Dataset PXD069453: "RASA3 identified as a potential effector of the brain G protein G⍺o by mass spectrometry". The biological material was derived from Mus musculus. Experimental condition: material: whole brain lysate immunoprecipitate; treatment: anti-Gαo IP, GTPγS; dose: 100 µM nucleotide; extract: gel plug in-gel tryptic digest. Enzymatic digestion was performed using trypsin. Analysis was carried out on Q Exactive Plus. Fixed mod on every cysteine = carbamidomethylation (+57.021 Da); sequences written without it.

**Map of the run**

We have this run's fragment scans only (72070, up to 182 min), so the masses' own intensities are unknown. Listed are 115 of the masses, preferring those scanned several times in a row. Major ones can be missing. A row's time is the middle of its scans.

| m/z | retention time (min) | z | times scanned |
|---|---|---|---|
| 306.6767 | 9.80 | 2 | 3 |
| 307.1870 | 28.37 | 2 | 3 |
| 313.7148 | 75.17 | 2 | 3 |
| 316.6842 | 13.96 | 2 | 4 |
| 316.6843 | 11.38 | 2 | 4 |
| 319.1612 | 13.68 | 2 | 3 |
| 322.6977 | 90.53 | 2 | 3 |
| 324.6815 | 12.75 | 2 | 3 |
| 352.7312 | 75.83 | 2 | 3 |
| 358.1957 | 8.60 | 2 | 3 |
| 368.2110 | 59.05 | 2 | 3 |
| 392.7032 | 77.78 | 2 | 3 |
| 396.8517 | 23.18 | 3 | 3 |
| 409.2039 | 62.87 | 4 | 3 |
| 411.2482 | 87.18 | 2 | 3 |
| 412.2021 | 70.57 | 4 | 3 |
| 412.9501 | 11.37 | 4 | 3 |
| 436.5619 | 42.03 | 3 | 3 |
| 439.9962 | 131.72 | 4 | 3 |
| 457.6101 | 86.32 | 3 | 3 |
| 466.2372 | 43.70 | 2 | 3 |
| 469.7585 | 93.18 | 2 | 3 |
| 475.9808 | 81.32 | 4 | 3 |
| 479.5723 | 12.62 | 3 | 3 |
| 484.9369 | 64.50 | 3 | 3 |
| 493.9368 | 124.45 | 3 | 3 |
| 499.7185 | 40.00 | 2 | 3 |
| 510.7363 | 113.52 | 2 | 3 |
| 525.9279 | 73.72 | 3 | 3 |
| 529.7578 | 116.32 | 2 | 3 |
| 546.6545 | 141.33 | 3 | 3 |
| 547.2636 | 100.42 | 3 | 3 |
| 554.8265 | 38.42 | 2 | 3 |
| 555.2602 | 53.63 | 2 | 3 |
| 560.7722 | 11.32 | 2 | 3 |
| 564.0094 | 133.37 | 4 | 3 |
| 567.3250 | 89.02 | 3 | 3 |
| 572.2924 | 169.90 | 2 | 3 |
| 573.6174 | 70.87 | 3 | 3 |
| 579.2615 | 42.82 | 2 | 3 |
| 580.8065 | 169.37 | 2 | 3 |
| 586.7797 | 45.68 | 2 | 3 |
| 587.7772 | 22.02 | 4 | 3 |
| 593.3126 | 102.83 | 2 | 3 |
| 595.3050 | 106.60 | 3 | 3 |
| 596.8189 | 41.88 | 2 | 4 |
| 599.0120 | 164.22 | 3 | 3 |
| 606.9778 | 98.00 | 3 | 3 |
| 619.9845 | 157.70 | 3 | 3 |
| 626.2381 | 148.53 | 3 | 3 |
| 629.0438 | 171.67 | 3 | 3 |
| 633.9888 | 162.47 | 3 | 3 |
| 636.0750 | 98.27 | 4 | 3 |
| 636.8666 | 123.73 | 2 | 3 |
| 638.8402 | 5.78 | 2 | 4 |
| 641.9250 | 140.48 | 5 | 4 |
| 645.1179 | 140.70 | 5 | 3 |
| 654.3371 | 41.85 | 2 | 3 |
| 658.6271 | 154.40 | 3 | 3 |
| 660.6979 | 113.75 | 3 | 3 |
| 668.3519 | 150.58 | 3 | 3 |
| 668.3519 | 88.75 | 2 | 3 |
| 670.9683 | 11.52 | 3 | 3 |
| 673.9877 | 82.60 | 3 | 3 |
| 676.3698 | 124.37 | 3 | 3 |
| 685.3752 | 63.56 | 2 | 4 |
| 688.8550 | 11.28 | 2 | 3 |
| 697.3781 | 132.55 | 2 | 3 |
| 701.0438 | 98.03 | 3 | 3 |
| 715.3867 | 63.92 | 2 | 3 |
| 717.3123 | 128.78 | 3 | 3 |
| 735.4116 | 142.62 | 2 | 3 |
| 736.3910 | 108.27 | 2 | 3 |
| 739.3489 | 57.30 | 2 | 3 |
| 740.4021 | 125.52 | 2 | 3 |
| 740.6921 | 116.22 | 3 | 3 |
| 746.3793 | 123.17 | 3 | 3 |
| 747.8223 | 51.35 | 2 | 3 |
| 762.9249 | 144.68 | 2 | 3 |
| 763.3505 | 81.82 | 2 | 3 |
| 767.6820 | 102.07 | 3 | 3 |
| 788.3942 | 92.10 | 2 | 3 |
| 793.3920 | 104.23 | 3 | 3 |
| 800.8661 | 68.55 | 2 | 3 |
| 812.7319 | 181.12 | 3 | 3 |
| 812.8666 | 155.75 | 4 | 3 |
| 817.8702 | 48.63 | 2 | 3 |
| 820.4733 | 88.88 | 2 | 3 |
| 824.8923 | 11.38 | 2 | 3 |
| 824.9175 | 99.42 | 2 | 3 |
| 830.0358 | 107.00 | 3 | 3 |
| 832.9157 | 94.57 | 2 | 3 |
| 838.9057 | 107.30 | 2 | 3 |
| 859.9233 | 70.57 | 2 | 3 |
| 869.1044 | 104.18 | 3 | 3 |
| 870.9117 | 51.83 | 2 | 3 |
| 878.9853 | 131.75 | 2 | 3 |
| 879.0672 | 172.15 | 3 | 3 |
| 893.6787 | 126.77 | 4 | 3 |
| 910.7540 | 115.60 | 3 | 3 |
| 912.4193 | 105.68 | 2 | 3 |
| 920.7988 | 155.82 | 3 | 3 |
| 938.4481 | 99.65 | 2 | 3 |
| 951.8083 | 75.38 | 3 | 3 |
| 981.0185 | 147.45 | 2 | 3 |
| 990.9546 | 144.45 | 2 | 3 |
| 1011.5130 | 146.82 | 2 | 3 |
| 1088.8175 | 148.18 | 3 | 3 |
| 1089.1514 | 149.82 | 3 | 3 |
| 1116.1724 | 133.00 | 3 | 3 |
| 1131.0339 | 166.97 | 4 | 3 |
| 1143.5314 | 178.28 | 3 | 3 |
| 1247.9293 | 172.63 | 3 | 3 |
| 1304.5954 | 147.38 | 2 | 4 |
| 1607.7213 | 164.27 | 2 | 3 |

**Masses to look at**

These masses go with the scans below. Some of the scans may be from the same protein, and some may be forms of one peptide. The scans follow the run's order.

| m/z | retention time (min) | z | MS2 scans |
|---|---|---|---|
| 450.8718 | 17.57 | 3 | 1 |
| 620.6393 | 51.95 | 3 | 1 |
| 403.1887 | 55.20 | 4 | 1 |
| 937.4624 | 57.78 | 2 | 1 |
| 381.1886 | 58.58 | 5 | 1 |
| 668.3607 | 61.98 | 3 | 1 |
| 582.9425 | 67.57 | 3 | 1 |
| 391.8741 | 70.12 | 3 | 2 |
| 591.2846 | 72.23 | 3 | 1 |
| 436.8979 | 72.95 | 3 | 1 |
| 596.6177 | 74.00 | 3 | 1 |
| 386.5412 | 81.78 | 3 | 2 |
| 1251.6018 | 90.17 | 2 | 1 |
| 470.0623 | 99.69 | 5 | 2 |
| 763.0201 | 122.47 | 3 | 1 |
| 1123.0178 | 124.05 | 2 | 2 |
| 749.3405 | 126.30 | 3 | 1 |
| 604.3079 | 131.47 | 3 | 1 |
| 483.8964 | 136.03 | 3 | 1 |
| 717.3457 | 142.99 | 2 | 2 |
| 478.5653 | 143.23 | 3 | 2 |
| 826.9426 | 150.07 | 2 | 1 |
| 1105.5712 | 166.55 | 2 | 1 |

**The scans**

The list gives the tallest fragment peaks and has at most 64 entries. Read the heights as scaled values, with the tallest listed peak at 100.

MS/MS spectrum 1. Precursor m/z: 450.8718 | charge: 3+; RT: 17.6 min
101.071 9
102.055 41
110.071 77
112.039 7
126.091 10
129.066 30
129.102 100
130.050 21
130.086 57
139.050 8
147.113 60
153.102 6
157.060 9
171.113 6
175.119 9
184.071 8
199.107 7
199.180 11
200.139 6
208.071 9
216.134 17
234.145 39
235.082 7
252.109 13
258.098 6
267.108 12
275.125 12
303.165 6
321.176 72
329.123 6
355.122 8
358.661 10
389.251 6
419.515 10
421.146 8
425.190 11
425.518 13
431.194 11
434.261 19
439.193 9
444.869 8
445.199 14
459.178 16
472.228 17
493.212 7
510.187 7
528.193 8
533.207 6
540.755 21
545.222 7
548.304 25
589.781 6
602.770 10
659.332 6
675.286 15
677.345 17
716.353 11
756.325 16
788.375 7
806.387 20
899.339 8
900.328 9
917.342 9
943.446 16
Proposed sequence: [Acetyl]-NNHHEENISSK [0.90]
Explained peaks: 147.113 = y1 +K | 234.145 = y2 +S | 321.176 = y3 +S | 434.261 = y4 +I | 548.304 = y5 +N | 677.345 = y6 +E | 806.387 = y7 +E | 943.446 = y8 +H | 472.228 = y8^2 | 540.755 = y9^2 +H | 157.060 = b1 +[Acetyl]-N | 545.222 = b4 +NHH | 917.342 = b7 +EEN | 459.178 = b7^2 | 129.102 = y1-H2O | 130.086 = y1-NH3 | 216.134 = y2-H2O | 303.165 = y3-H2O | 659.332 = y6-H2O | 788.375 = y7-H2O | 528.193 = b4-NH3 | 329.123 = b5-NH3^2 | 899.339 = b7-H2O | 900.328 = b7-NH3 | 129.066 = a1 | 444.869 = parent-H2O^3 | 445.199 = parent-NH3^3 | 252.109 = internal NH | 267.108 = internal HE | 275.125 = internal HH | 533.207 = internal HHEE | 102.055 = imm E | 110.071 = imm H

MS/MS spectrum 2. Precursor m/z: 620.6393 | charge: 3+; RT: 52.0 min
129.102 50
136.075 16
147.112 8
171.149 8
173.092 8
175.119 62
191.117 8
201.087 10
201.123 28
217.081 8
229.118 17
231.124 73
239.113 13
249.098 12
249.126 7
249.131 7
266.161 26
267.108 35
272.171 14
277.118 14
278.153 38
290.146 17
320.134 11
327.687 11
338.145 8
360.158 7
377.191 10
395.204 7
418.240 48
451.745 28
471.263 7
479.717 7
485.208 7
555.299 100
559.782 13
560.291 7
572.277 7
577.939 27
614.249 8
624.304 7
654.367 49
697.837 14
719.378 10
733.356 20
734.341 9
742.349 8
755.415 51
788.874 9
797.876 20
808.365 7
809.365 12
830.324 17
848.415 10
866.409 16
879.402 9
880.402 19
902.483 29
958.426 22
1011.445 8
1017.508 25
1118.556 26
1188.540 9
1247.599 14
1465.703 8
Proposed sequence: KHEAFETDFTVHKDR [0.99]
Explained peaks: 175.119 = y1 +R | 290.146 = y2 +D | 418.240 = y3 +K | 555.299 = y4 +H | 278.153 = y4^2 | 654.367 = y5 +V | 327.687 = y5^2 | 755.415 = y6 +T | 902.483 = y7 +F | 451.745 = y7^2 | 1017.508 = y8 +D | 1118.556 = y9 +T | 559.782 = y9^2 | 1247.599 = y10 +E | 624.304 = y10^2 | 697.837 = y11^2 +F | 1465.703 = y12 +A | 733.356 = y12^2 | 797.876 = y13^2 +E | 866.409 = y14^2 +H | 577.939 = y14^3 | 266.161 = b2 +KH | 395.204 = b3 +E | 742.349 = b6 +AFE | 958.426 = b8 +TD | 479.717 = b8^2 | 788.874 = y13-H2O^2 | 249.131 = b2-NH3 | 377.191 = b3-H2O | 1188.540 = b10-H2O | 173.092 = internal EA-CO | 201.087 = internal EA | 201.123 = internal TV | 217.081 = internal TD | 239.113 = internal HE-CO | 249.098 = internal HE-H2O | 267.108 = internal HE | 277.118 = internal FE | 320.134 = internal HEA-H2O | 338.145 = internal HEA

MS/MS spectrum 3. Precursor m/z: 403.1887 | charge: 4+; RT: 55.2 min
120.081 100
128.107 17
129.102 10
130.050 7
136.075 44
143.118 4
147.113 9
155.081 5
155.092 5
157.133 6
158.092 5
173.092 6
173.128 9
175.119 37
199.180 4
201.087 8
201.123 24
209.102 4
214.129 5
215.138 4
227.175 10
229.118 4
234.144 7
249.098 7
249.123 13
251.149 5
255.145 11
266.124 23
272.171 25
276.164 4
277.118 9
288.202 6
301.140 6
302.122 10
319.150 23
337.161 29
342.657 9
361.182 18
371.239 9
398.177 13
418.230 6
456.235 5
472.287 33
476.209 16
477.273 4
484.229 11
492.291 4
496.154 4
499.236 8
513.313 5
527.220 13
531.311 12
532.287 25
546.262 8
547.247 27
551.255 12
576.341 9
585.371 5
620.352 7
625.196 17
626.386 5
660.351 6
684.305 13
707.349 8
Proposed sequence: HQAFEAELHAN[Deamidated]ADR [0.99]
Explained peaks: 175.119 = y1 +R | 361.182 = y3 +AD | 476.209 = y4 +N[Deamidated] | 547.247 = y5 +A | 499.236 = y9^2 | 266.124 = b2 +HQ | 337.161 = b3 +A | 484.229 = b4 +F | 684.305 = b6 +EA | 342.657 = b6^2 | 158.092 = y1-NH3 | 249.098 = b2-NH3 | 319.150 = b3-H2O | 398.177 = b7-H2O^2 | 456.235 = a4 | 173.092 = internal EA-CO | 201.087 = internal EA | 209.102 = internal HA | 249.123 = internal FE-CO | 251.149 = internal LH | 277.118 = internal FE | 120.081 = imm F

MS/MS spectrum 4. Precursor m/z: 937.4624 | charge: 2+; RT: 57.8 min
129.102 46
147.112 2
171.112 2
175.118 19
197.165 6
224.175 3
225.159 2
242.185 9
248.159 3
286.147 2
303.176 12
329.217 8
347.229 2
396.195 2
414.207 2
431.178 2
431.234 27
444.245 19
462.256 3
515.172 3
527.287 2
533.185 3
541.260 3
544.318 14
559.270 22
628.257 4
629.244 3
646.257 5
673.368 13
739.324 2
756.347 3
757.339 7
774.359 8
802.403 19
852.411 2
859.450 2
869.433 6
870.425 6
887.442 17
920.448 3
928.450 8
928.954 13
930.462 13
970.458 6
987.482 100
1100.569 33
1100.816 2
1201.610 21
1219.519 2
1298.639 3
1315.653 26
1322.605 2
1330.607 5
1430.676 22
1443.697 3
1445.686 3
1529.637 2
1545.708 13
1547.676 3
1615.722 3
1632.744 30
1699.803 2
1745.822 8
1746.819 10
Proposed sequence: KLSDDNTIGQEEIQQR [0.99]
Explained peaks: 175.118 = y1 +R | 303.176 = y2 +Q | 431.234 = y3 +Q | 544.318 = y4 +I | 802.403 = y6 +EE | 930.462 = y7 +Q | 987.482 = y8 +G | 1100.569 = y9 +I | 1201.610 = y10 +T | 1315.653 = y11 +N | 1430.676 = y12 +D | 1545.708 = y13 +D | 1632.744 = y14 +S | 1745.822 = y15 +L | 242.185 = b2 +KL | 329.217 = b3 +S | 444.245 = b4 +D | 559.270 = b5 +D | 774.359 = b7 +NT | 887.442 = b8 +I | 1330.607 = b12 | 1443.697 = b13 +I | 1699.803 = b15 +QQ | 286.147 = y2-NH3 | 414.207 = y3-NH3 | 527.287 = y4-NH3 | 970.458 = y8-NH3 | 1298.639 = y11-NH3 | 1615.722 = y14-NH3 | 224.175 = b2-H2O | 225.159 = b2-NH3 | 541.260 = b5-H2O | 756.347 = b7-H2O | 757.339 = b7-NH3 | 869.433 = b8-H2O | 870.425 = b8-NH3 | 859.450 = a8 | 928.450 = parent-H2O^2 | 928.954 = parent-NH3^2 | 171.112 = internal IG | 431.178 = internal LSDD | 1746.819 = y15+i

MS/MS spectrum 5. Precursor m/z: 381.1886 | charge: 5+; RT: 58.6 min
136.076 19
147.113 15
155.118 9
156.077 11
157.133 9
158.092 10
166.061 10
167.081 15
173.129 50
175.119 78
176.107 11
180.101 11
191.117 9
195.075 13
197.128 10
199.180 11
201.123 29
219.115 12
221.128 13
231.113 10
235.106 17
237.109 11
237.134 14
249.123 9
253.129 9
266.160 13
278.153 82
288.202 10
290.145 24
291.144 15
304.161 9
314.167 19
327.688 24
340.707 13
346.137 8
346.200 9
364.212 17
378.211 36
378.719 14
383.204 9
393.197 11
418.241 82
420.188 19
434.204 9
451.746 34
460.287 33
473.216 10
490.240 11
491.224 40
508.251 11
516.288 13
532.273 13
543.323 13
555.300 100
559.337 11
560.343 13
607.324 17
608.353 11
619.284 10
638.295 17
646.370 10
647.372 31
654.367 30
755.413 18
Compared with scan 2, this peptide measures about 42.01 Da heavier. The peaks in common include that scan's y2, y3, y4, y4^2, y5, y5^2, y6 and y7^2.
Proposed sequence: [Acetyl]-KHEAFETDFTVHKDR [0.90]
Explained peaks: 175.119 = y1 +R | 290.145 = y2 +D | 418.241 = y3 +K | 555.300 = y4 +H | 278.153 = y4^2 | 654.367 = y5 +V | 327.688 = y5^2 | 755.413 = y6 +T | 378.211 = y6^2 | 451.746 = y7^2 +F | 508.251 = b4 | 158.092 = y1-NH3 | 291.144 = b2-NH3 | 420.188 = b3-NH3 | 490.240 = b4-H2O | 491.224 = b4-NH3 | 638.295 = b5-NH3 | 434.204 = b7-H2O^2 | 173.129 = internal TV-CO | 191.117 = internal AF-CO | 201.123 = internal TV | 219.115 = internal AF | 221.128 = internal FT-CO | 231.113 = internal FT-H2O | 237.134 = internal VH | 249.123 = internal FT | 266.160 = internal HK

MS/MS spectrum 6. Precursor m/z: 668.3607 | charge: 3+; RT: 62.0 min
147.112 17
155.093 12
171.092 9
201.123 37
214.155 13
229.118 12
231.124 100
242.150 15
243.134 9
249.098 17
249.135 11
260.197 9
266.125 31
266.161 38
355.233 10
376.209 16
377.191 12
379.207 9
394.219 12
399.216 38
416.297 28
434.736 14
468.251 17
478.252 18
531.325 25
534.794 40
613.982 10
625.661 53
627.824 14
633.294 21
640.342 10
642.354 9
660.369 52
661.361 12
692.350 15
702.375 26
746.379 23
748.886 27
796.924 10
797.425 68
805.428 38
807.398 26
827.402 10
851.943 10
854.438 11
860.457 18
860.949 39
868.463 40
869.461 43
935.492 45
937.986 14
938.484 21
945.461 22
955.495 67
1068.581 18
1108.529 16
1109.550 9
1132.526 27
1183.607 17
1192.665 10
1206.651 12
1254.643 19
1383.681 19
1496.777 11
Proposed sequence: KHQLLEADISAHEDRLK [0.99]
Explained peaks: 147.112 = y1 +K | 260.197 = y2 +L | 416.297 = y3 +R | 531.325 = y4 +D | 660.369 = y5 +E | 797.425 = y6 +H | 399.216 = y6^2 | 868.463 = y7 +A | 434.736 = y7^2 | 955.495 = y8 +S | 478.252 = y8^2 | 1068.581 = y9 +I | 534.794 = y9^2 | 1183.607 = y10 +D | 1254.643 = y11 +A | 627.824 = y11^2 | 1383.681 = y12 +E | 692.350 = y12^2 | 1496.777 = y13 +L | 748.886 = y13^2 | 805.428 = y14^2 +L | 869.461 = y15^2 +Q | 937.986 = y16^2 +H | 625.661 = y16^3 | 266.161 = b2 +KH | 394.219 = b3 +Q | 935.492 = b8 | 468.251 = b8^2 | 1206.651 = b11 +ISA | 642.354 = y5-H2O | 796.924 = y14-NH3^2 | 860.457 = y15-H2O^2 | 860.949 = y15-NH3^2 | 249.135 = b2-NH3 | 376.209 = b3-H2O | 377.191 = b3-NH3 | 201.123 = internal IS | 214.155 = internal QL-CO | 229.118 = internal DI | 242.150 = internal QL | 243.134 = internal LE | 266.125 = internal HQ | 355.233 = internal QLL | 379.207 = internal HQL | 938.484 = y16^2+i

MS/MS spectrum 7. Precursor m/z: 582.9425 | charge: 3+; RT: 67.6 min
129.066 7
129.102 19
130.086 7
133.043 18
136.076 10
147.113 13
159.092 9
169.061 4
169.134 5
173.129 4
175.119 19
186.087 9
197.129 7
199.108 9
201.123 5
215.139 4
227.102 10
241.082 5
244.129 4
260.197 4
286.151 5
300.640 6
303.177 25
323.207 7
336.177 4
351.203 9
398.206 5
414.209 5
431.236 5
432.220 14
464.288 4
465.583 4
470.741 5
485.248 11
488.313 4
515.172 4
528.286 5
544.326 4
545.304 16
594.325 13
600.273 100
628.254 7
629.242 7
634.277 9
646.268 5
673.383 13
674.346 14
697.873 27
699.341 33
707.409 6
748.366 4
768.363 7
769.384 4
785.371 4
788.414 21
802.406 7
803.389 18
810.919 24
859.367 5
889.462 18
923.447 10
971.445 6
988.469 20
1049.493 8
Proposed sequence: LSDDNTIGQEEIQ[Deamidated]QR [0.95]
Explained peaks: 175.119 = y1 +R | 303.177 = y2 +Q | 432.220 = y3 +Q[Deamidated] | 545.304 = y4 +I | 674.346 = y5 +E | 803.389 = y6 +E | 988.469 = y8 +GQ | 201.123 = b2 +LS | 646.268 = b6 | 286.151 = y2-NH3 | 414.209 = y3-H2O | 785.371 = y6-H2O | 971.445 = y8-NH3 | 628.254 = b6-H2O | 629.242 = b6-NH3 | 173.129 = a2

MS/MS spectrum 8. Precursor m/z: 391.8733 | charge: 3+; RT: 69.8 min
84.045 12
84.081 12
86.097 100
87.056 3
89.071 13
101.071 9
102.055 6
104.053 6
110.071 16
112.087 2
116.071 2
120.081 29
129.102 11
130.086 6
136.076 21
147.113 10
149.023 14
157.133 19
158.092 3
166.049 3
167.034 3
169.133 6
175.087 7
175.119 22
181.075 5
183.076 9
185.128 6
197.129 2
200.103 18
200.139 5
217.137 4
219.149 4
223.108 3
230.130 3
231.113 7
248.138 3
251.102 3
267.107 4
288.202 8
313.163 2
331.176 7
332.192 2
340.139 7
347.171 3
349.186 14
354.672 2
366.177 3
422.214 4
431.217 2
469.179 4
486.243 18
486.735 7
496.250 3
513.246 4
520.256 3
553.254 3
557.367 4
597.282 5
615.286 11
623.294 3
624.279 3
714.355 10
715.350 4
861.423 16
Proposed sequence: LAQFVEHW[Oxidation]K [0.75]
Explained peaks: 147.113 = y1 +K | 349.186 = y2 +W[Oxidation] | 486.243 = y3 +H | 615.286 = y4 +E | 714.355 = y5 +V | 861.423 = y6 +F | 431.217 = y6^2 | 185.128 = b2 +LA | 129.102 = y1-H2O | 130.086 = y1-NH3 | 331.176 = y2-H2O | 597.282 = y4-H2O | 422.214 = y6-H2O^2 | 486.735 = y7-NH3^2 | 157.133 = a2 | 200.103 = internal AQ | 267.107 = internal EH | 340.139 = internal HW[Oxidation] | 347.171 = internal AQF | 366.177 = internal VEH | 469.179 = internal EHW[Oxidation] | 513.246 = internal FVEH | 84.045 = imm E-H2O | 84.081 = imm K-NH3 | 86.097 = imm L/I | 101.071 = imm Q | 102.055 = imm E | 110.071 = imm H | 120.081 = imm F

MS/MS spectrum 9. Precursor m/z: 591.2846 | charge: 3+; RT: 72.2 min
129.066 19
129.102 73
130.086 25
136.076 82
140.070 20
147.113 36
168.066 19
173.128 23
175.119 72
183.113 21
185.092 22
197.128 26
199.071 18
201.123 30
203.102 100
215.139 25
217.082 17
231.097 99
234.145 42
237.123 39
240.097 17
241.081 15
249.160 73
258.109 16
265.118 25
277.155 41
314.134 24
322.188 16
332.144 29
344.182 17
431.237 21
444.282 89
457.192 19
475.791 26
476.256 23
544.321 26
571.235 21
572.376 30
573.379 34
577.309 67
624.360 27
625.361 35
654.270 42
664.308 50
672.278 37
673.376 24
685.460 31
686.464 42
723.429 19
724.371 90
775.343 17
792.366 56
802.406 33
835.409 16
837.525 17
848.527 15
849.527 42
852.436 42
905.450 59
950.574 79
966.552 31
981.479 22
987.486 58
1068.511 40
Proposed sequence: [Delta:H(2)C(2)]-LSDDNTIGQEEIQQR [0.30]
Explained peaks: 175.119 = y1 +R | 431.237 = y3 +QQ | 544.321 = y4 +I | 802.406 = y6 +EE | 987.486 = y8 +GQ | 457.192 = b4 | 571.235 = b5 +N | 672.278 = b6 +T | 654.270 = b6-H2O

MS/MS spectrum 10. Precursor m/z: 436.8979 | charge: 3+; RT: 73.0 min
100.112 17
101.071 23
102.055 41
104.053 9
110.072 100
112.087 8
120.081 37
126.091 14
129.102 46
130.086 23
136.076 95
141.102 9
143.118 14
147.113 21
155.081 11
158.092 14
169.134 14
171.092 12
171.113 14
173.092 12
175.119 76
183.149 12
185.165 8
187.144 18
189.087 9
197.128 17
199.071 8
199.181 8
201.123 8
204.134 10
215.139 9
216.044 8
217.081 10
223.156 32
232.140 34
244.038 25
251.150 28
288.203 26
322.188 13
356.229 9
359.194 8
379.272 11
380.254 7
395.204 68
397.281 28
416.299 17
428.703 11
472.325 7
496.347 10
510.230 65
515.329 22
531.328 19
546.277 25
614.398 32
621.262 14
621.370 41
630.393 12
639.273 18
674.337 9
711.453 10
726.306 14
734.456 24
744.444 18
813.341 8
Proposed sequence: [Acetyl]-KLLVSSEDYGR [0.80]
Explained peaks: 175.119 = y1 +R | 232.140 = y2 +G | 395.204 = y3 +Y | 510.230 = y4 +D | 639.273 = y5 +E | 726.306 = y6 +S | 813.341 = y7 +S | 171.113 = b1 +[Acetyl]-K | 397.281 = b3 +LL | 496.347 = b4 +V | 158.092 = y1-NH3 | 621.262 = y5-H2O | 379.272 = b3-H2O | 380.254 = b3-NH3 | 143.118 = a1 | 102.055 = imm E | 112.087 = imm R-NH3 | 136.076 = imm Y

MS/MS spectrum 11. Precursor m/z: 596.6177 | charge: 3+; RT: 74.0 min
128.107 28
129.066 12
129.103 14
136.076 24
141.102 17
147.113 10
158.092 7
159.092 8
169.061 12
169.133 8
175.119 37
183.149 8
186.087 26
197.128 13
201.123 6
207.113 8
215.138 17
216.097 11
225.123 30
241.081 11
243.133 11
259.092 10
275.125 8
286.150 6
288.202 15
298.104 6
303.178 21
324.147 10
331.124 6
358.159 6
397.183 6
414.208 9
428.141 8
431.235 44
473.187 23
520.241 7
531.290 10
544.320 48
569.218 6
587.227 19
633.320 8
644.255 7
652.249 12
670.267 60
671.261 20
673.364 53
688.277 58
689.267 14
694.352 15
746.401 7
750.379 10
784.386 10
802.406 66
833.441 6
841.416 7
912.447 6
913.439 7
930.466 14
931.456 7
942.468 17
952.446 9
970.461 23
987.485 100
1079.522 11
Relative to scan 4, the neutral mass is about 86.08 Da lighter. The peaks in common include scan 4's y1, y2, y3, y4, y6, y7 and y8. Moved by the same mass: that scan's b3 to 243.133 (b2 here), b4 to 358.159 (b3 here), b5 to 473.187 (b4 here), b7 to 688.277 (b6 here).
Proposed sequence: [Acetyl]-LSDDNTIGQEEIQQR [0.90]
Explained peaks: 175.119 = y1 +R | 303.178 = y2 +Q | 431.235 = y3 +Q | 544.320 = y4 +I | 673.364 = y5 +E | 802.406 = y6 +E | 930.466 = y7 +Q | 987.485 = y8 +G | 243.133 = b2 +[Acetyl]-LS | 358.159 = b3 +D | 473.187 = b4 +D | 587.227 = b5 +N | 688.277 = b6 +T | 158.092 = y1-NH3 | 286.150 = y2-NH3 | 414.208 = y3-NH3 | 912.447 = y7-H2O | 913.439 = y7-NH3 | 970.461 = y8-NH3 | 225.123 = b2-H2O | 569.218 = b5-H2O | 670.267 = b6-H2O | 128.107 = a1 | 215.138 = a2 | 186.087 = internal GQ | 216.097 = internal NT | 241.081 = internal EE-H2O | 259.092 = internal EE | 331.124 = internal DNT

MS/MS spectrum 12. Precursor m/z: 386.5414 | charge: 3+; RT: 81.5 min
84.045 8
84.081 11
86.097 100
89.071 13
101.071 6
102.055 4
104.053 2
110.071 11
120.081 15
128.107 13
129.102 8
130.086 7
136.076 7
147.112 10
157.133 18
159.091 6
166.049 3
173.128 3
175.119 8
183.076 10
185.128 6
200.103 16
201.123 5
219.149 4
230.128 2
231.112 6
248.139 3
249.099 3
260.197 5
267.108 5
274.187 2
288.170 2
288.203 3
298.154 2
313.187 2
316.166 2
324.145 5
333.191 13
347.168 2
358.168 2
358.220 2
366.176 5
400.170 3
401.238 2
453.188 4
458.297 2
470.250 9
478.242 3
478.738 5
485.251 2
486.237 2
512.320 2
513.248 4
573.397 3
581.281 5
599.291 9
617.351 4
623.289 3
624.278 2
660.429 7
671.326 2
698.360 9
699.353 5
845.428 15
Proposed sequence: LAQFVEHWK [0.99]
Explained peaks: 147.112 = y1 +K | 333.191 = y2 +W | 470.250 = y3 +H | 599.291 = y4 +E | 698.360 = y5 +V | 845.428 = y6 +F | 185.128 = b2 +LA | 313.187 = b3 +Q | 129.102 = y1-H2O | 130.086 = y1-NH3 | 316.166 = y2-NH3 | 581.281 = y4-H2O | 478.242 = y7-H2O^2 | 478.738 = y7-NH3^2 | 157.133 = a2 | 200.103 = internal AQ | 249.099 = internal EH-H2O | 267.108 = internal EH | 324.145 = internal HW | 347.168 = internal AQF | 366.176 = internal VEH | 453.188 = internal EHW | 513.248 = internal FVEH | 84.045 = imm E-H2O | 84.081 = imm K-NH3 | 86.097 = imm L/I | 101.071 = imm Q | 102.055 = imm E | 110.071 = imm H | 120.081 = imm F | 159.091 = imm W

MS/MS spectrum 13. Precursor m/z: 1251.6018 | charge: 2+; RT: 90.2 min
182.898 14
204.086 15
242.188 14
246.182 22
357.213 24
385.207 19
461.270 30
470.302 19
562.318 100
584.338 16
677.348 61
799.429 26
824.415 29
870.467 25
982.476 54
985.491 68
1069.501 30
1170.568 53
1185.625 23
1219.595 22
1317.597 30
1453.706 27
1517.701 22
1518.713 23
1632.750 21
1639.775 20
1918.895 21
Proposed sequence: LKDLNSQADSLM[Oxidation]TSSAFDTSQVK [0.99]
Explained peaks: 246.182 = y2 +VK | 461.270 = y4 +SQ | 562.318 = y5 +T | 677.348 = y6 +D | 824.415 = y7 +F | 982.476 = y9 +SA | 1069.501 = y10 +S | 1170.568 = y11 +T | 1317.597 = y12 +M[Oxidation] | 1517.701 = y14 +SL | 1632.750 = y15 +D | 1918.895 = y18 +SQA | 242.188 = b2 +LK | 357.213 = b3 +D | 470.302 = b4 +L | 584.338 = b5 +N | 799.429 = b7 +SQ | 870.467 = b8 +A | 985.491 = b9 +D | 1185.625 = b11 +SL | 1453.706 = y14-CH4SO | 1639.775 = y16-CH4SO | 1518.713 = y14+i

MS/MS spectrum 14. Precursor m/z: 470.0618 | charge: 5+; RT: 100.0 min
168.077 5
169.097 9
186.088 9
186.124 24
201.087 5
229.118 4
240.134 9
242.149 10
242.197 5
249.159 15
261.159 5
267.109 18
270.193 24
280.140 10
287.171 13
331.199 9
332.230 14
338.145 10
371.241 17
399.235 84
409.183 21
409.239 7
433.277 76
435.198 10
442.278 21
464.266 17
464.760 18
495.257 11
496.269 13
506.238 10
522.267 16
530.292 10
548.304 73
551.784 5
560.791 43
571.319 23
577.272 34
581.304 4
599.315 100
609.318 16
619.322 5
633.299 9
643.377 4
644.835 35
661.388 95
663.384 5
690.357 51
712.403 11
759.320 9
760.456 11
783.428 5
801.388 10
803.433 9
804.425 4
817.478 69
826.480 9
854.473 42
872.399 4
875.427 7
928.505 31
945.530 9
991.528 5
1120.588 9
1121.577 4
Proposed sequence: RLEAELAAHEPAIQGVLDTGKK [0.99]
Explained peaks: 332.230 = y3 +GKK | 433.277 = y4 +T | 548.304 = y5 +D | 661.388 = y6 +L | 331.199 = y6^2 | 760.456 = y7 +V | 817.478 = y8 +G | 409.239 = y8^2 | 945.530 = y9 +Q | 270.193 = b2 +RL | 399.235 = b3 +E | 599.315 = b5 +AE | 712.403 = b6 +L | 783.428 = b7 +A | 854.473 = b8 +A | 991.528 = b9 +H | 496.269 = b9^2 | 560.791 = b10^2 +E | 609.318 = b11^2 +P | 644.835 = b12^2 +A | 530.292 = y5-H2O | 643.377 = y6-H2O | 928.505 = y9-NH3 | 464.266 = y9-H2O^2 | 464.760 = y9-NH3^2 | 581.304 = b5-H2O | 551.784 = b10-H2O^2 | 242.197 = a2 | 371.241 = a3 | 571.319 = a5 | 826.480 = a8 | 169.097 = internal PA | 186.088 = internal QG | 186.124 = internal GK | 201.087 = internal EA | 229.118 = internal LD | 242.149 = internal IQ | 267.109 = internal HE | 280.140 = internal AAH | 287.171 = internal TGK | 338.145 = internal AHE | 409.183 = internal AAHE | 435.198 = internal AHEP

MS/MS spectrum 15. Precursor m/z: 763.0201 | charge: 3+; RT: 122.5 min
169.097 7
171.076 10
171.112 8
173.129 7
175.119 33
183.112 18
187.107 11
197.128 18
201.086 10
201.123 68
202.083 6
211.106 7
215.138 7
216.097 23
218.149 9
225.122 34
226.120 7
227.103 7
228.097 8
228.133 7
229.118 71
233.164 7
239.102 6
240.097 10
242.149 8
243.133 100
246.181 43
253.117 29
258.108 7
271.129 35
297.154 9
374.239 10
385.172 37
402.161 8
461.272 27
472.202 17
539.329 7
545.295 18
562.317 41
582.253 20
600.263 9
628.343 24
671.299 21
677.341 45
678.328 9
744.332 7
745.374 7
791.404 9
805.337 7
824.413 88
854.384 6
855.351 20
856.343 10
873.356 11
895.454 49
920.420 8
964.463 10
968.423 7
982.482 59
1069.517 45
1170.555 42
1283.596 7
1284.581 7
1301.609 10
Relative to scan 13, this peptide measures about 215.15 Da lighter. The peaks in common include scan 13's y2, y4, y5, y6, y7, y9, y10 and y11.
Proposed sequence: [Acetyl]-DLNSQADSLMTSSAFDTSQVK [0.85]
Explained peaks: 246.181 = y2 +VK | 374.239 = y3 +Q | 461.272 = y4 +S | 562.317 = y5 +T | 677.341 = y6 +D | 824.413 = y7 +F | 895.454 = y8 +A | 982.482 = y9 +S | 1069.517 = y10 +S | 1170.555 = y11 +T | 1301.609 = y12 +M | 271.129 = b2 +[Acetyl]-DL | 385.172 = b3 +N | 472.202 = b4 +S | 600.263 = b5 +Q | 671.299 = b6 +A | 873.356 = b8 +DS | 545.295 = y5-NH3 | 964.463 = y9-H2O | 1283.596 = y12-H2O | 1284.581 = y12-NH3 | 253.117 = b2-H2O | 582.253 = b5-H2O | 855.351 = b8-H2O | 856.343 = b8-NH3 | 968.423 = b9-H2O | 243.133 = a2 | 173.129 = internal SL-CO | 183.112 = internal SL-H2O | 201.123 = internal SL | 202.083 = internal NS | 216.097 = internal SQ | 228.133 = internal LN | 402.161 = internal SQAD

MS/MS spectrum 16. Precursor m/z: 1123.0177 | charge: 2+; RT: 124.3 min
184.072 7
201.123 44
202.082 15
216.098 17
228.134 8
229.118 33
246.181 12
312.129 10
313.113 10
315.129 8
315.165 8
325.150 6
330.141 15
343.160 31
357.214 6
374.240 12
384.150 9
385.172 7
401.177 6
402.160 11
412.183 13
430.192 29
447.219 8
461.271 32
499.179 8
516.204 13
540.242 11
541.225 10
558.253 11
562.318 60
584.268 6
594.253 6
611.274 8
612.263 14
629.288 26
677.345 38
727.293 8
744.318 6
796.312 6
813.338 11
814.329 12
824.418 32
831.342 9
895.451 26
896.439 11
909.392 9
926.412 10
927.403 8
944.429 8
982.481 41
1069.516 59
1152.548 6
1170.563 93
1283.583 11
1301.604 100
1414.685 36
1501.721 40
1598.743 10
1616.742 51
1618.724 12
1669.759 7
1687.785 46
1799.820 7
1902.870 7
Against scan 15, the neutral mass is about 42.02 Da lighter. Recurring here: scan 15's y5, y6, y7, y8, y9, y10, y11 and y12. Moved by the same mass: scan 15's b2 to 229.118, b3 to 343.160, b4 to 430.192, b5 to 558.253, b6 to 629.288.
Proposed sequence: DLNSQADSLMTSSAFDTSQVK [0.99]
Explained peaks: 246.181 = y2 +VK | 374.240 = y3 +Q | 461.271 = y4 +S | 562.318 = y5 +T | 677.345 = y6 +D | 824.418 = y7 +F | 895.451 = y8 +A | 982.481 = y9 +S | 1069.516 = y10 +S | 1170.563 = y11 +T | 1301.604 = y12 +M | 1414.685 = y13 +L | 1501.721 = y14 +S | 1616.742 = y15 +D | 1687.785 = y16 +A | 1902.870 = y18 +SQ | 229.118 = b2 +DL | 343.160 = b3 +N | 430.192 = b4 +S | 558.253 = b5 +Q | 629.288 = b6 +A | 744.318 = b7 +D | 831.342 = b8 +S | 944.429 = b9 +L | 357.214 = y3-NH3 | 1152.548 = y11-H2O | 1283.583 = y12-H2O | 1598.743 = y15-H2O | 1669.759 = y16-H2O | 325.150 = b3-H2O | 412.183 = b4-H2O | 540.242 = b5-H2O | 541.225 = b5-NH3 | 611.274 = b6-H2O | 612.263 = b6-NH3 | 727.293 = b7-NH3 | 813.338 = b8-H2O | 926.412 = b9-H2O | 927.403 = b9-NH3 | 201.123 = a2 | 315.165 = a3 | 184.072 = internal NS-H2O | 202.082 = internal NS | 216.098 = internal SQ | 228.134 = internal LN | 312.129 = internal NSQ-H2O | 315.129 = internal QAD | 330.141 = internal NSQ | 401.177 = internal NSQA | 402.160 = internal SQAD

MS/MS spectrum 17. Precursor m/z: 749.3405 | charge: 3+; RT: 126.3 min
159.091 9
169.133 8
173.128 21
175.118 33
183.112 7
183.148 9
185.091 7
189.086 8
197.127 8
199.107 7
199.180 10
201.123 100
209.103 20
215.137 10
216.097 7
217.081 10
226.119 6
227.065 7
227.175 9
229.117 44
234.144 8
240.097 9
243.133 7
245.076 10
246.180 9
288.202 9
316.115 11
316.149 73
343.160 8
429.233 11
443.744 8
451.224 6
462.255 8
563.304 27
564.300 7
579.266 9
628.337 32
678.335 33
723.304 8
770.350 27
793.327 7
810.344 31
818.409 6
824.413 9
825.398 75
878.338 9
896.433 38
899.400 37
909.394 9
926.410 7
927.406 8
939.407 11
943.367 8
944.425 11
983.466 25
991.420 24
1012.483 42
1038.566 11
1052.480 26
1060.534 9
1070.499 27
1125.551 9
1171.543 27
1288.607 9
Compared with scan 16, the neutral mass is about 0.98 Da heavier. Recurring here: scan 16's b2, b3, b9 and y2. Moved by the same mass: that scan's y4 to 462.255, y5 to 563.304, y6 to 678.335, y7 to 825.398, y8 to 896.433.
Proposed sequence: DLNSQADSLMTSSAFDTSQ[Deamidated]VK [0.95]
Explained peaks: 246.180 = y2 +VK | 462.255 = y4 +SQ[Deamidated] | 563.304 = y5 +T | 678.335 = y6 +D | 825.398 = y7 +F | 896.433 = y8 +A | 983.466 = y9 +S | 1070.499 = y10 +S | 1171.543 = y11 +T | 229.117 = b2 +DL | 343.160 = b3 +N | 944.425 = b9 | 1052.480 = y10-H2O | 926.410 = b9-H2O | 927.406 = b9-NH3 | 201.123 = a2 | 189.086 = internal TS | 216.097 = internal SQ | 217.081 = internal DT | 316.149 = internal DSL

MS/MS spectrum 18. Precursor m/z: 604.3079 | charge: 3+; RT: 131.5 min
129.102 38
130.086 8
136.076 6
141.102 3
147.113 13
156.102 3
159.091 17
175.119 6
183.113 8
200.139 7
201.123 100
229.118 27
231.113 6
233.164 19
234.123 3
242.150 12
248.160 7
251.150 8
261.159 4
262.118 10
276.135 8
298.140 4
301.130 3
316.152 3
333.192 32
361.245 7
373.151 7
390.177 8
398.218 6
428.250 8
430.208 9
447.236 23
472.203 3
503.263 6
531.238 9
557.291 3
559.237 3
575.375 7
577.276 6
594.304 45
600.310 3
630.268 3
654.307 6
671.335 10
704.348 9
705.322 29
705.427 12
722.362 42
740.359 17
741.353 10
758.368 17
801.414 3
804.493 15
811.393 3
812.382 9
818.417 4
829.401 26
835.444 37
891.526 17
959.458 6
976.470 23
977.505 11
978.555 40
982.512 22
Proposed sequence: AKLDENSAFLQFNWK [0.99]
Explained peaks: 147.113 = y1 +K | 333.192 = y2 +W | 447.236 = y3 +N | 594.304 = y4 +F | 722.362 = y5 +Q | 835.444 = y6 +L | 982.512 = y7 +F | 200.139 = b2 +AK | 428.250 = b4 +LD | 557.291 = b5 +E | 671.335 = b6 +N | 758.368 = b7 +S | 829.401 = b8 +A | 976.470 = b9 +F | 129.102 = y1-H2O | 130.086 = y1-NH3 | 430.208 = y3-NH3 | 577.276 = y4-NH3 | 818.417 = y6-NH3 | 183.113 = b2-NH3 | 654.307 = b6-NH3 | 740.359 = b7-H2O | 811.393 = b8-H2O | 812.382 = b8-NH3 | 600.310 = b11-H2O^2 | 801.414 = a8 | 201.123 = internal LD-CO | 229.118 = internal LD | 233.164 = internal FL-CO | 234.123 = internal FN-CO | 242.150 = internal LQ | 261.159 = internal FL | 262.118 = internal FN | 276.135 = internal QF | 301.130 = internal NW | 390.177 = internal QFN | 472.203 = internal LDEN | 503.263 = internal LQFN | 159.091 = imm W

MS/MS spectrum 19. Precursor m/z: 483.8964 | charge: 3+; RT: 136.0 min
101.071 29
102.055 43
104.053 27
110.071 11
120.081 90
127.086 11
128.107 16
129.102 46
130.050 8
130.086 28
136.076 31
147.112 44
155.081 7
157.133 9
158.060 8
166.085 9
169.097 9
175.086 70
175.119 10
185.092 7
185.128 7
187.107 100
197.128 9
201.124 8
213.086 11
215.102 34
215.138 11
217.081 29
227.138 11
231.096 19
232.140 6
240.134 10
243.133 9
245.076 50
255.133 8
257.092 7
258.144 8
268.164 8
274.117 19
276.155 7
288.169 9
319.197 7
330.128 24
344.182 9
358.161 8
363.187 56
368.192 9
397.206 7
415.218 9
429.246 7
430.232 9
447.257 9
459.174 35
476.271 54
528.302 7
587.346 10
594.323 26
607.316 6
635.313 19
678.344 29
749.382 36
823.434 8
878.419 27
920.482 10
Proposed sequence: DVDEIEAW[Oxidation]ISEK [0.90]
Explained peaks: 147.112 = y1 +K | 276.155 = y2 +E | 363.187 = y3 +S | 476.271 = y4 +I | 678.344 = y5 +W[Oxidation] | 749.382 = y6 +A | 878.419 = y7 +E | 215.102 = b2 +DV | 330.128 = b3 +D | 459.174 = b4 +E | 129.102 = y1-H2O | 130.086 = y1-NH3 | 258.144 = y2-H2O | 187.107 = a2 | 358.161 = internal DEI | 102.055 = imm E

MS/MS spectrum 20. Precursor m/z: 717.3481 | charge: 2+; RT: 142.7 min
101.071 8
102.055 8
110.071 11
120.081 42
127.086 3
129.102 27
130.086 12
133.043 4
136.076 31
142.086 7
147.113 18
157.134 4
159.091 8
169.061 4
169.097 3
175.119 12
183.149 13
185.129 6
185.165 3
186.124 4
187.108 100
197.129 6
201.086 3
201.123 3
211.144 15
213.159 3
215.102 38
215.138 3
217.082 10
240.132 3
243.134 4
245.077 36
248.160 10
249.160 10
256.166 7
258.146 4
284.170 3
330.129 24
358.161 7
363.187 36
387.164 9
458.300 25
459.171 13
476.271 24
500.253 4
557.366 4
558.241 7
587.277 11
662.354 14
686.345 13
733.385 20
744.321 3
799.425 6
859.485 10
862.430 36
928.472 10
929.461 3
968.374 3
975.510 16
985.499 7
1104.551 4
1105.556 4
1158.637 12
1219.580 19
Relative to scan 19, this peptide measures about 15.99 Da lighter. The peaks in common include that scan's b2, b3, b4, y1, y3 and y4. Moved by the same mass: that scan's y5 to 662.354, y6 to 733.385, y7 to 862.430.
Proposed sequence: DVDEIEAWISEK [0.90]
Explained peaks: 147.113 = y1 +K | 363.187 = y3 +SE | 476.271 = y4 +I | 662.354 = y5 +W | 733.385 = y6 +A | 862.430 = y7 +E | 975.510 = y8 +I | 1104.551 = y9 +E | 1219.580 = y10 +D | 215.102 = b2 +DV | 330.129 = b3 +D | 459.171 = b4 +E | 129.102 = y1-H2O | 130.086 = y1-NH3 | 258.146 = y2-H2O | 187.108 = a2 | 201.086 = internal EA | 201.123 = internal IS | 215.138 = internal EI-CO | 217.082 = internal SE | 243.134 = internal EI | 245.077 = internal DE | 358.161 = internal DEI | 387.164 = internal EAW | 500.253 = internal IEAW | 102.055 = imm E | 159.091 = imm W | 1105.556 = y9+i

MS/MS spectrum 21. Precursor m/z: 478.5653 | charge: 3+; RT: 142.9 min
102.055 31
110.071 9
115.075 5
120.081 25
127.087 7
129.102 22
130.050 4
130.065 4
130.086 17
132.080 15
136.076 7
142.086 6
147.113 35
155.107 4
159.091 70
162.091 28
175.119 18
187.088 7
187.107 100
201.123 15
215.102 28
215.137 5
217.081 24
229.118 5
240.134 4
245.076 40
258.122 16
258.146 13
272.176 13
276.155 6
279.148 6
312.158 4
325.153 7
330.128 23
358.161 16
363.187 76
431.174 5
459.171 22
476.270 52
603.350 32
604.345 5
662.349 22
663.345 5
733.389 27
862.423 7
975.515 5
The same neutral mass as scan 20, at another charge and at about the same time. Recurring here: scan 20's b4, y1, y3, y4, y5, y6, y7 and y8.
Proposed sequence: DVDEIEAWISEK [0.99]
Explained peaks: 147.113 = y1 +K | 276.155 = y2 +E | 363.187 = y3 +S | 476.270 = y4 +I | 662.349 = y5 +W | 733.389 = y6 +A | 862.423 = y7 +E | 975.515 = y8 +I | 215.102 = b2 +DV | 330.128 = b3 +D | 459.171 = b4 +E | 129.102 = y1-H2O | 130.086 = y1-NH3 | 258.146 = y2-H2O | 187.107 = a2 | 431.174 = a4 | 201.123 = internal IS | 217.081 = internal SE | 245.076 = internal DE | 258.122 = internal AW | 358.161 = internal DEI | 102.055 = imm E | 159.091 = imm W

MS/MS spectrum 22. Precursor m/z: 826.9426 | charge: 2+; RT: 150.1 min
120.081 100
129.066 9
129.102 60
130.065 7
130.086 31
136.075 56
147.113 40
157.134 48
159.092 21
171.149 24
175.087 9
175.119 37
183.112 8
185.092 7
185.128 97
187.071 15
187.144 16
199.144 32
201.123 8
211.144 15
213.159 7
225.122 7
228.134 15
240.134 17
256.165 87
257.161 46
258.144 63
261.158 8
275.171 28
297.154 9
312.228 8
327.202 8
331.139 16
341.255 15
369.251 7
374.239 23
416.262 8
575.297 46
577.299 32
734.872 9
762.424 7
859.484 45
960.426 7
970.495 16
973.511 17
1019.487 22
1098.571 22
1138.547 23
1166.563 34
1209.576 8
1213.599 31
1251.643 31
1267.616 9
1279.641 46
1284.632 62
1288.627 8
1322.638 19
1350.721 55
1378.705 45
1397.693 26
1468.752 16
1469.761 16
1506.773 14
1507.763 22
Proposed sequence: LAALADQWQFLVQK + a sodium ion in place of a proton (+21.982 Da) (site open) [0.90]
Explained peaks: 147.113 = y1 +K | 275.171 = y2 +Q | 374.239 = y3 +V | 1213.599 = y9 | 1284.632 = y10 +A | 1468.752 = y12 +AL | 734.872 = y12^2 | 185.128 = b2 +LA | 256.165 = b3 +A | 369.251 = b4 +L | 577.299 = b6 +AD[Cation:Na] | 1019.487 = b9 +QWQ | 1166.563 = b10 +F | 1279.641 = b11 +L | 1378.705 = b12 +V | 1506.773 = b13 +Q | 129.102 = y1-H2O | 130.086 = y1-NH3 | 257.161 = y2-H2O | 258.144 = y2-NH3 | 1267.616 = y10-NH3 | 157.134 = a2 | 341.255 = a4 | 1251.643 = a11 | 1350.721 = a12 | 213.159 = internal LV | 228.134 = internal VQ | 261.158 = internal FL | 327.202 = internal AALA | 575.297 = internal WQFL | 120.081 = imm F | 159.092 = imm W | 1469.761 = y12+i

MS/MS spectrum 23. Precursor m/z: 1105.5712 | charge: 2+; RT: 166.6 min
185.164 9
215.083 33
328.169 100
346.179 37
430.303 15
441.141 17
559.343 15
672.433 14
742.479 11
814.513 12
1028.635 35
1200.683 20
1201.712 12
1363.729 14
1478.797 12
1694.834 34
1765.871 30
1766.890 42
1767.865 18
Proposed sequence: MTLVASEDYGDTLAAIQ[Deamidated]GLLK [0.99]
Explained peaks: 430.303 = y4 | 559.343 = y5 +Q[Deamidated] | 672.433 = y6 +I | 814.513 = y8 +AA | 1028.635 = y10 +TL | 1200.683 = y12 +GD | 1363.729 = y13 +Y | 1478.797 = y14 +D | 1694.834 = y16 +SE | 1765.871 = y17 +A | 346.179 = b3 +MTL | 215.083 = b2-H2O | 328.169 = b3-H2O

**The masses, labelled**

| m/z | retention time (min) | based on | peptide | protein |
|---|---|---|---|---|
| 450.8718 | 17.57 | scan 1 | [Acetyl]-NNHHEENISSK | Sptan1 |
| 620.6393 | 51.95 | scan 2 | KHEAFETDFTVHKDR | Sptan1 |
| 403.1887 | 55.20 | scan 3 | HQAFEAELHAN[Deamidated]ADR | Sptan1 |
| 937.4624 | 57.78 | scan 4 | KLSDDNTIGQEEIQQR | Sptan1 |
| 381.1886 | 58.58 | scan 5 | [Acetyl]-KHEAFETDFTVHKDR | Sptan1 |
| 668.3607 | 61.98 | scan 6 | KHQLLEADISAHEDRLK | Sptan1 |
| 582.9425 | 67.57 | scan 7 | LSDDNTIGQEEIQ[Deamidated]QR | Sptan1 |
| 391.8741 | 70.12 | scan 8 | LAQFVEHW[Oxidation]K (uncertain) | Sptan1, if the peptide is right |
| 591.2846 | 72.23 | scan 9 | [Delta:H(2)C(2)]-LSDDNTIGQEEIQQR (only a guess) | Sptan1, if the peptide is right |
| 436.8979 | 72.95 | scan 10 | [Acetyl]-KLLVSSEDYGR (uncertain) | Sptan1, if the peptide is right |
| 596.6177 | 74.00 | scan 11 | [Acetyl]-LSDDNTIGQEEIQQR | Sptan1 |
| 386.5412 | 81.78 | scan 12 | LAQFVEHWK | Sptan1 |
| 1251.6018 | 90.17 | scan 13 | LKDLNSQADSLM[Oxidation]TSSAFDTSQVK | Sptan1 |
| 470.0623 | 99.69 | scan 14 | RLEAELAAHEPAIQGVLDTGKK | Sptan1 |
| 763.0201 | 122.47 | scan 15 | [Acetyl]-DLNSQADSLMTSSAFDTSQVK | Sptan1 |
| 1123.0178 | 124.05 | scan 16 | DLNSQADSLMTSSAFDTSQVK | Sptan1 |
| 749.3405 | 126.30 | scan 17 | DLNSQADSLMTSSAFDTSQ[Deamidated]VK | Sptan1 |
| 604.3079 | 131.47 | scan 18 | AKLDENSAFLQFNWK | Sptan1 |
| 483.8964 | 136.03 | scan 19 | DVDEIEAW[Oxidation]ISEK | Sptan1 |
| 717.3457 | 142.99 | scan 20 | DVDEIEAWISEK | Sptan1 |
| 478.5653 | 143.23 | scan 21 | DVDEIEAWISEK | Sptan1 |
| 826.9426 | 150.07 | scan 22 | LAALADQWQFLVQK, carrying a sodium ion in place of a proton (+21.982 Da) at an undetermined site | Sptan1 |
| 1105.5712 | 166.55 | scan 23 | MTLVASEDYGDTLAAIQ[Deamidated]GLLK | Sptan1 |

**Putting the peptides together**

- Scans 1, 2, 3, 4, 5, 6, 7, 11, 12, 13, 14, 15, 16, 17, 18, 19, 20, 21, 22 and 23: 14 peptides of Spectrin alpha chain, non-erythrocytic 1 (Sptan1, P16546). These scans cover residues 1559-1570, 1592-1605, 1633-1646, 1699-1736, 1808-1853, 1890-1925, 1940-1950 and 1970-1984 of its 2472 residues. Scans 8, 9 and 10 may belong here too.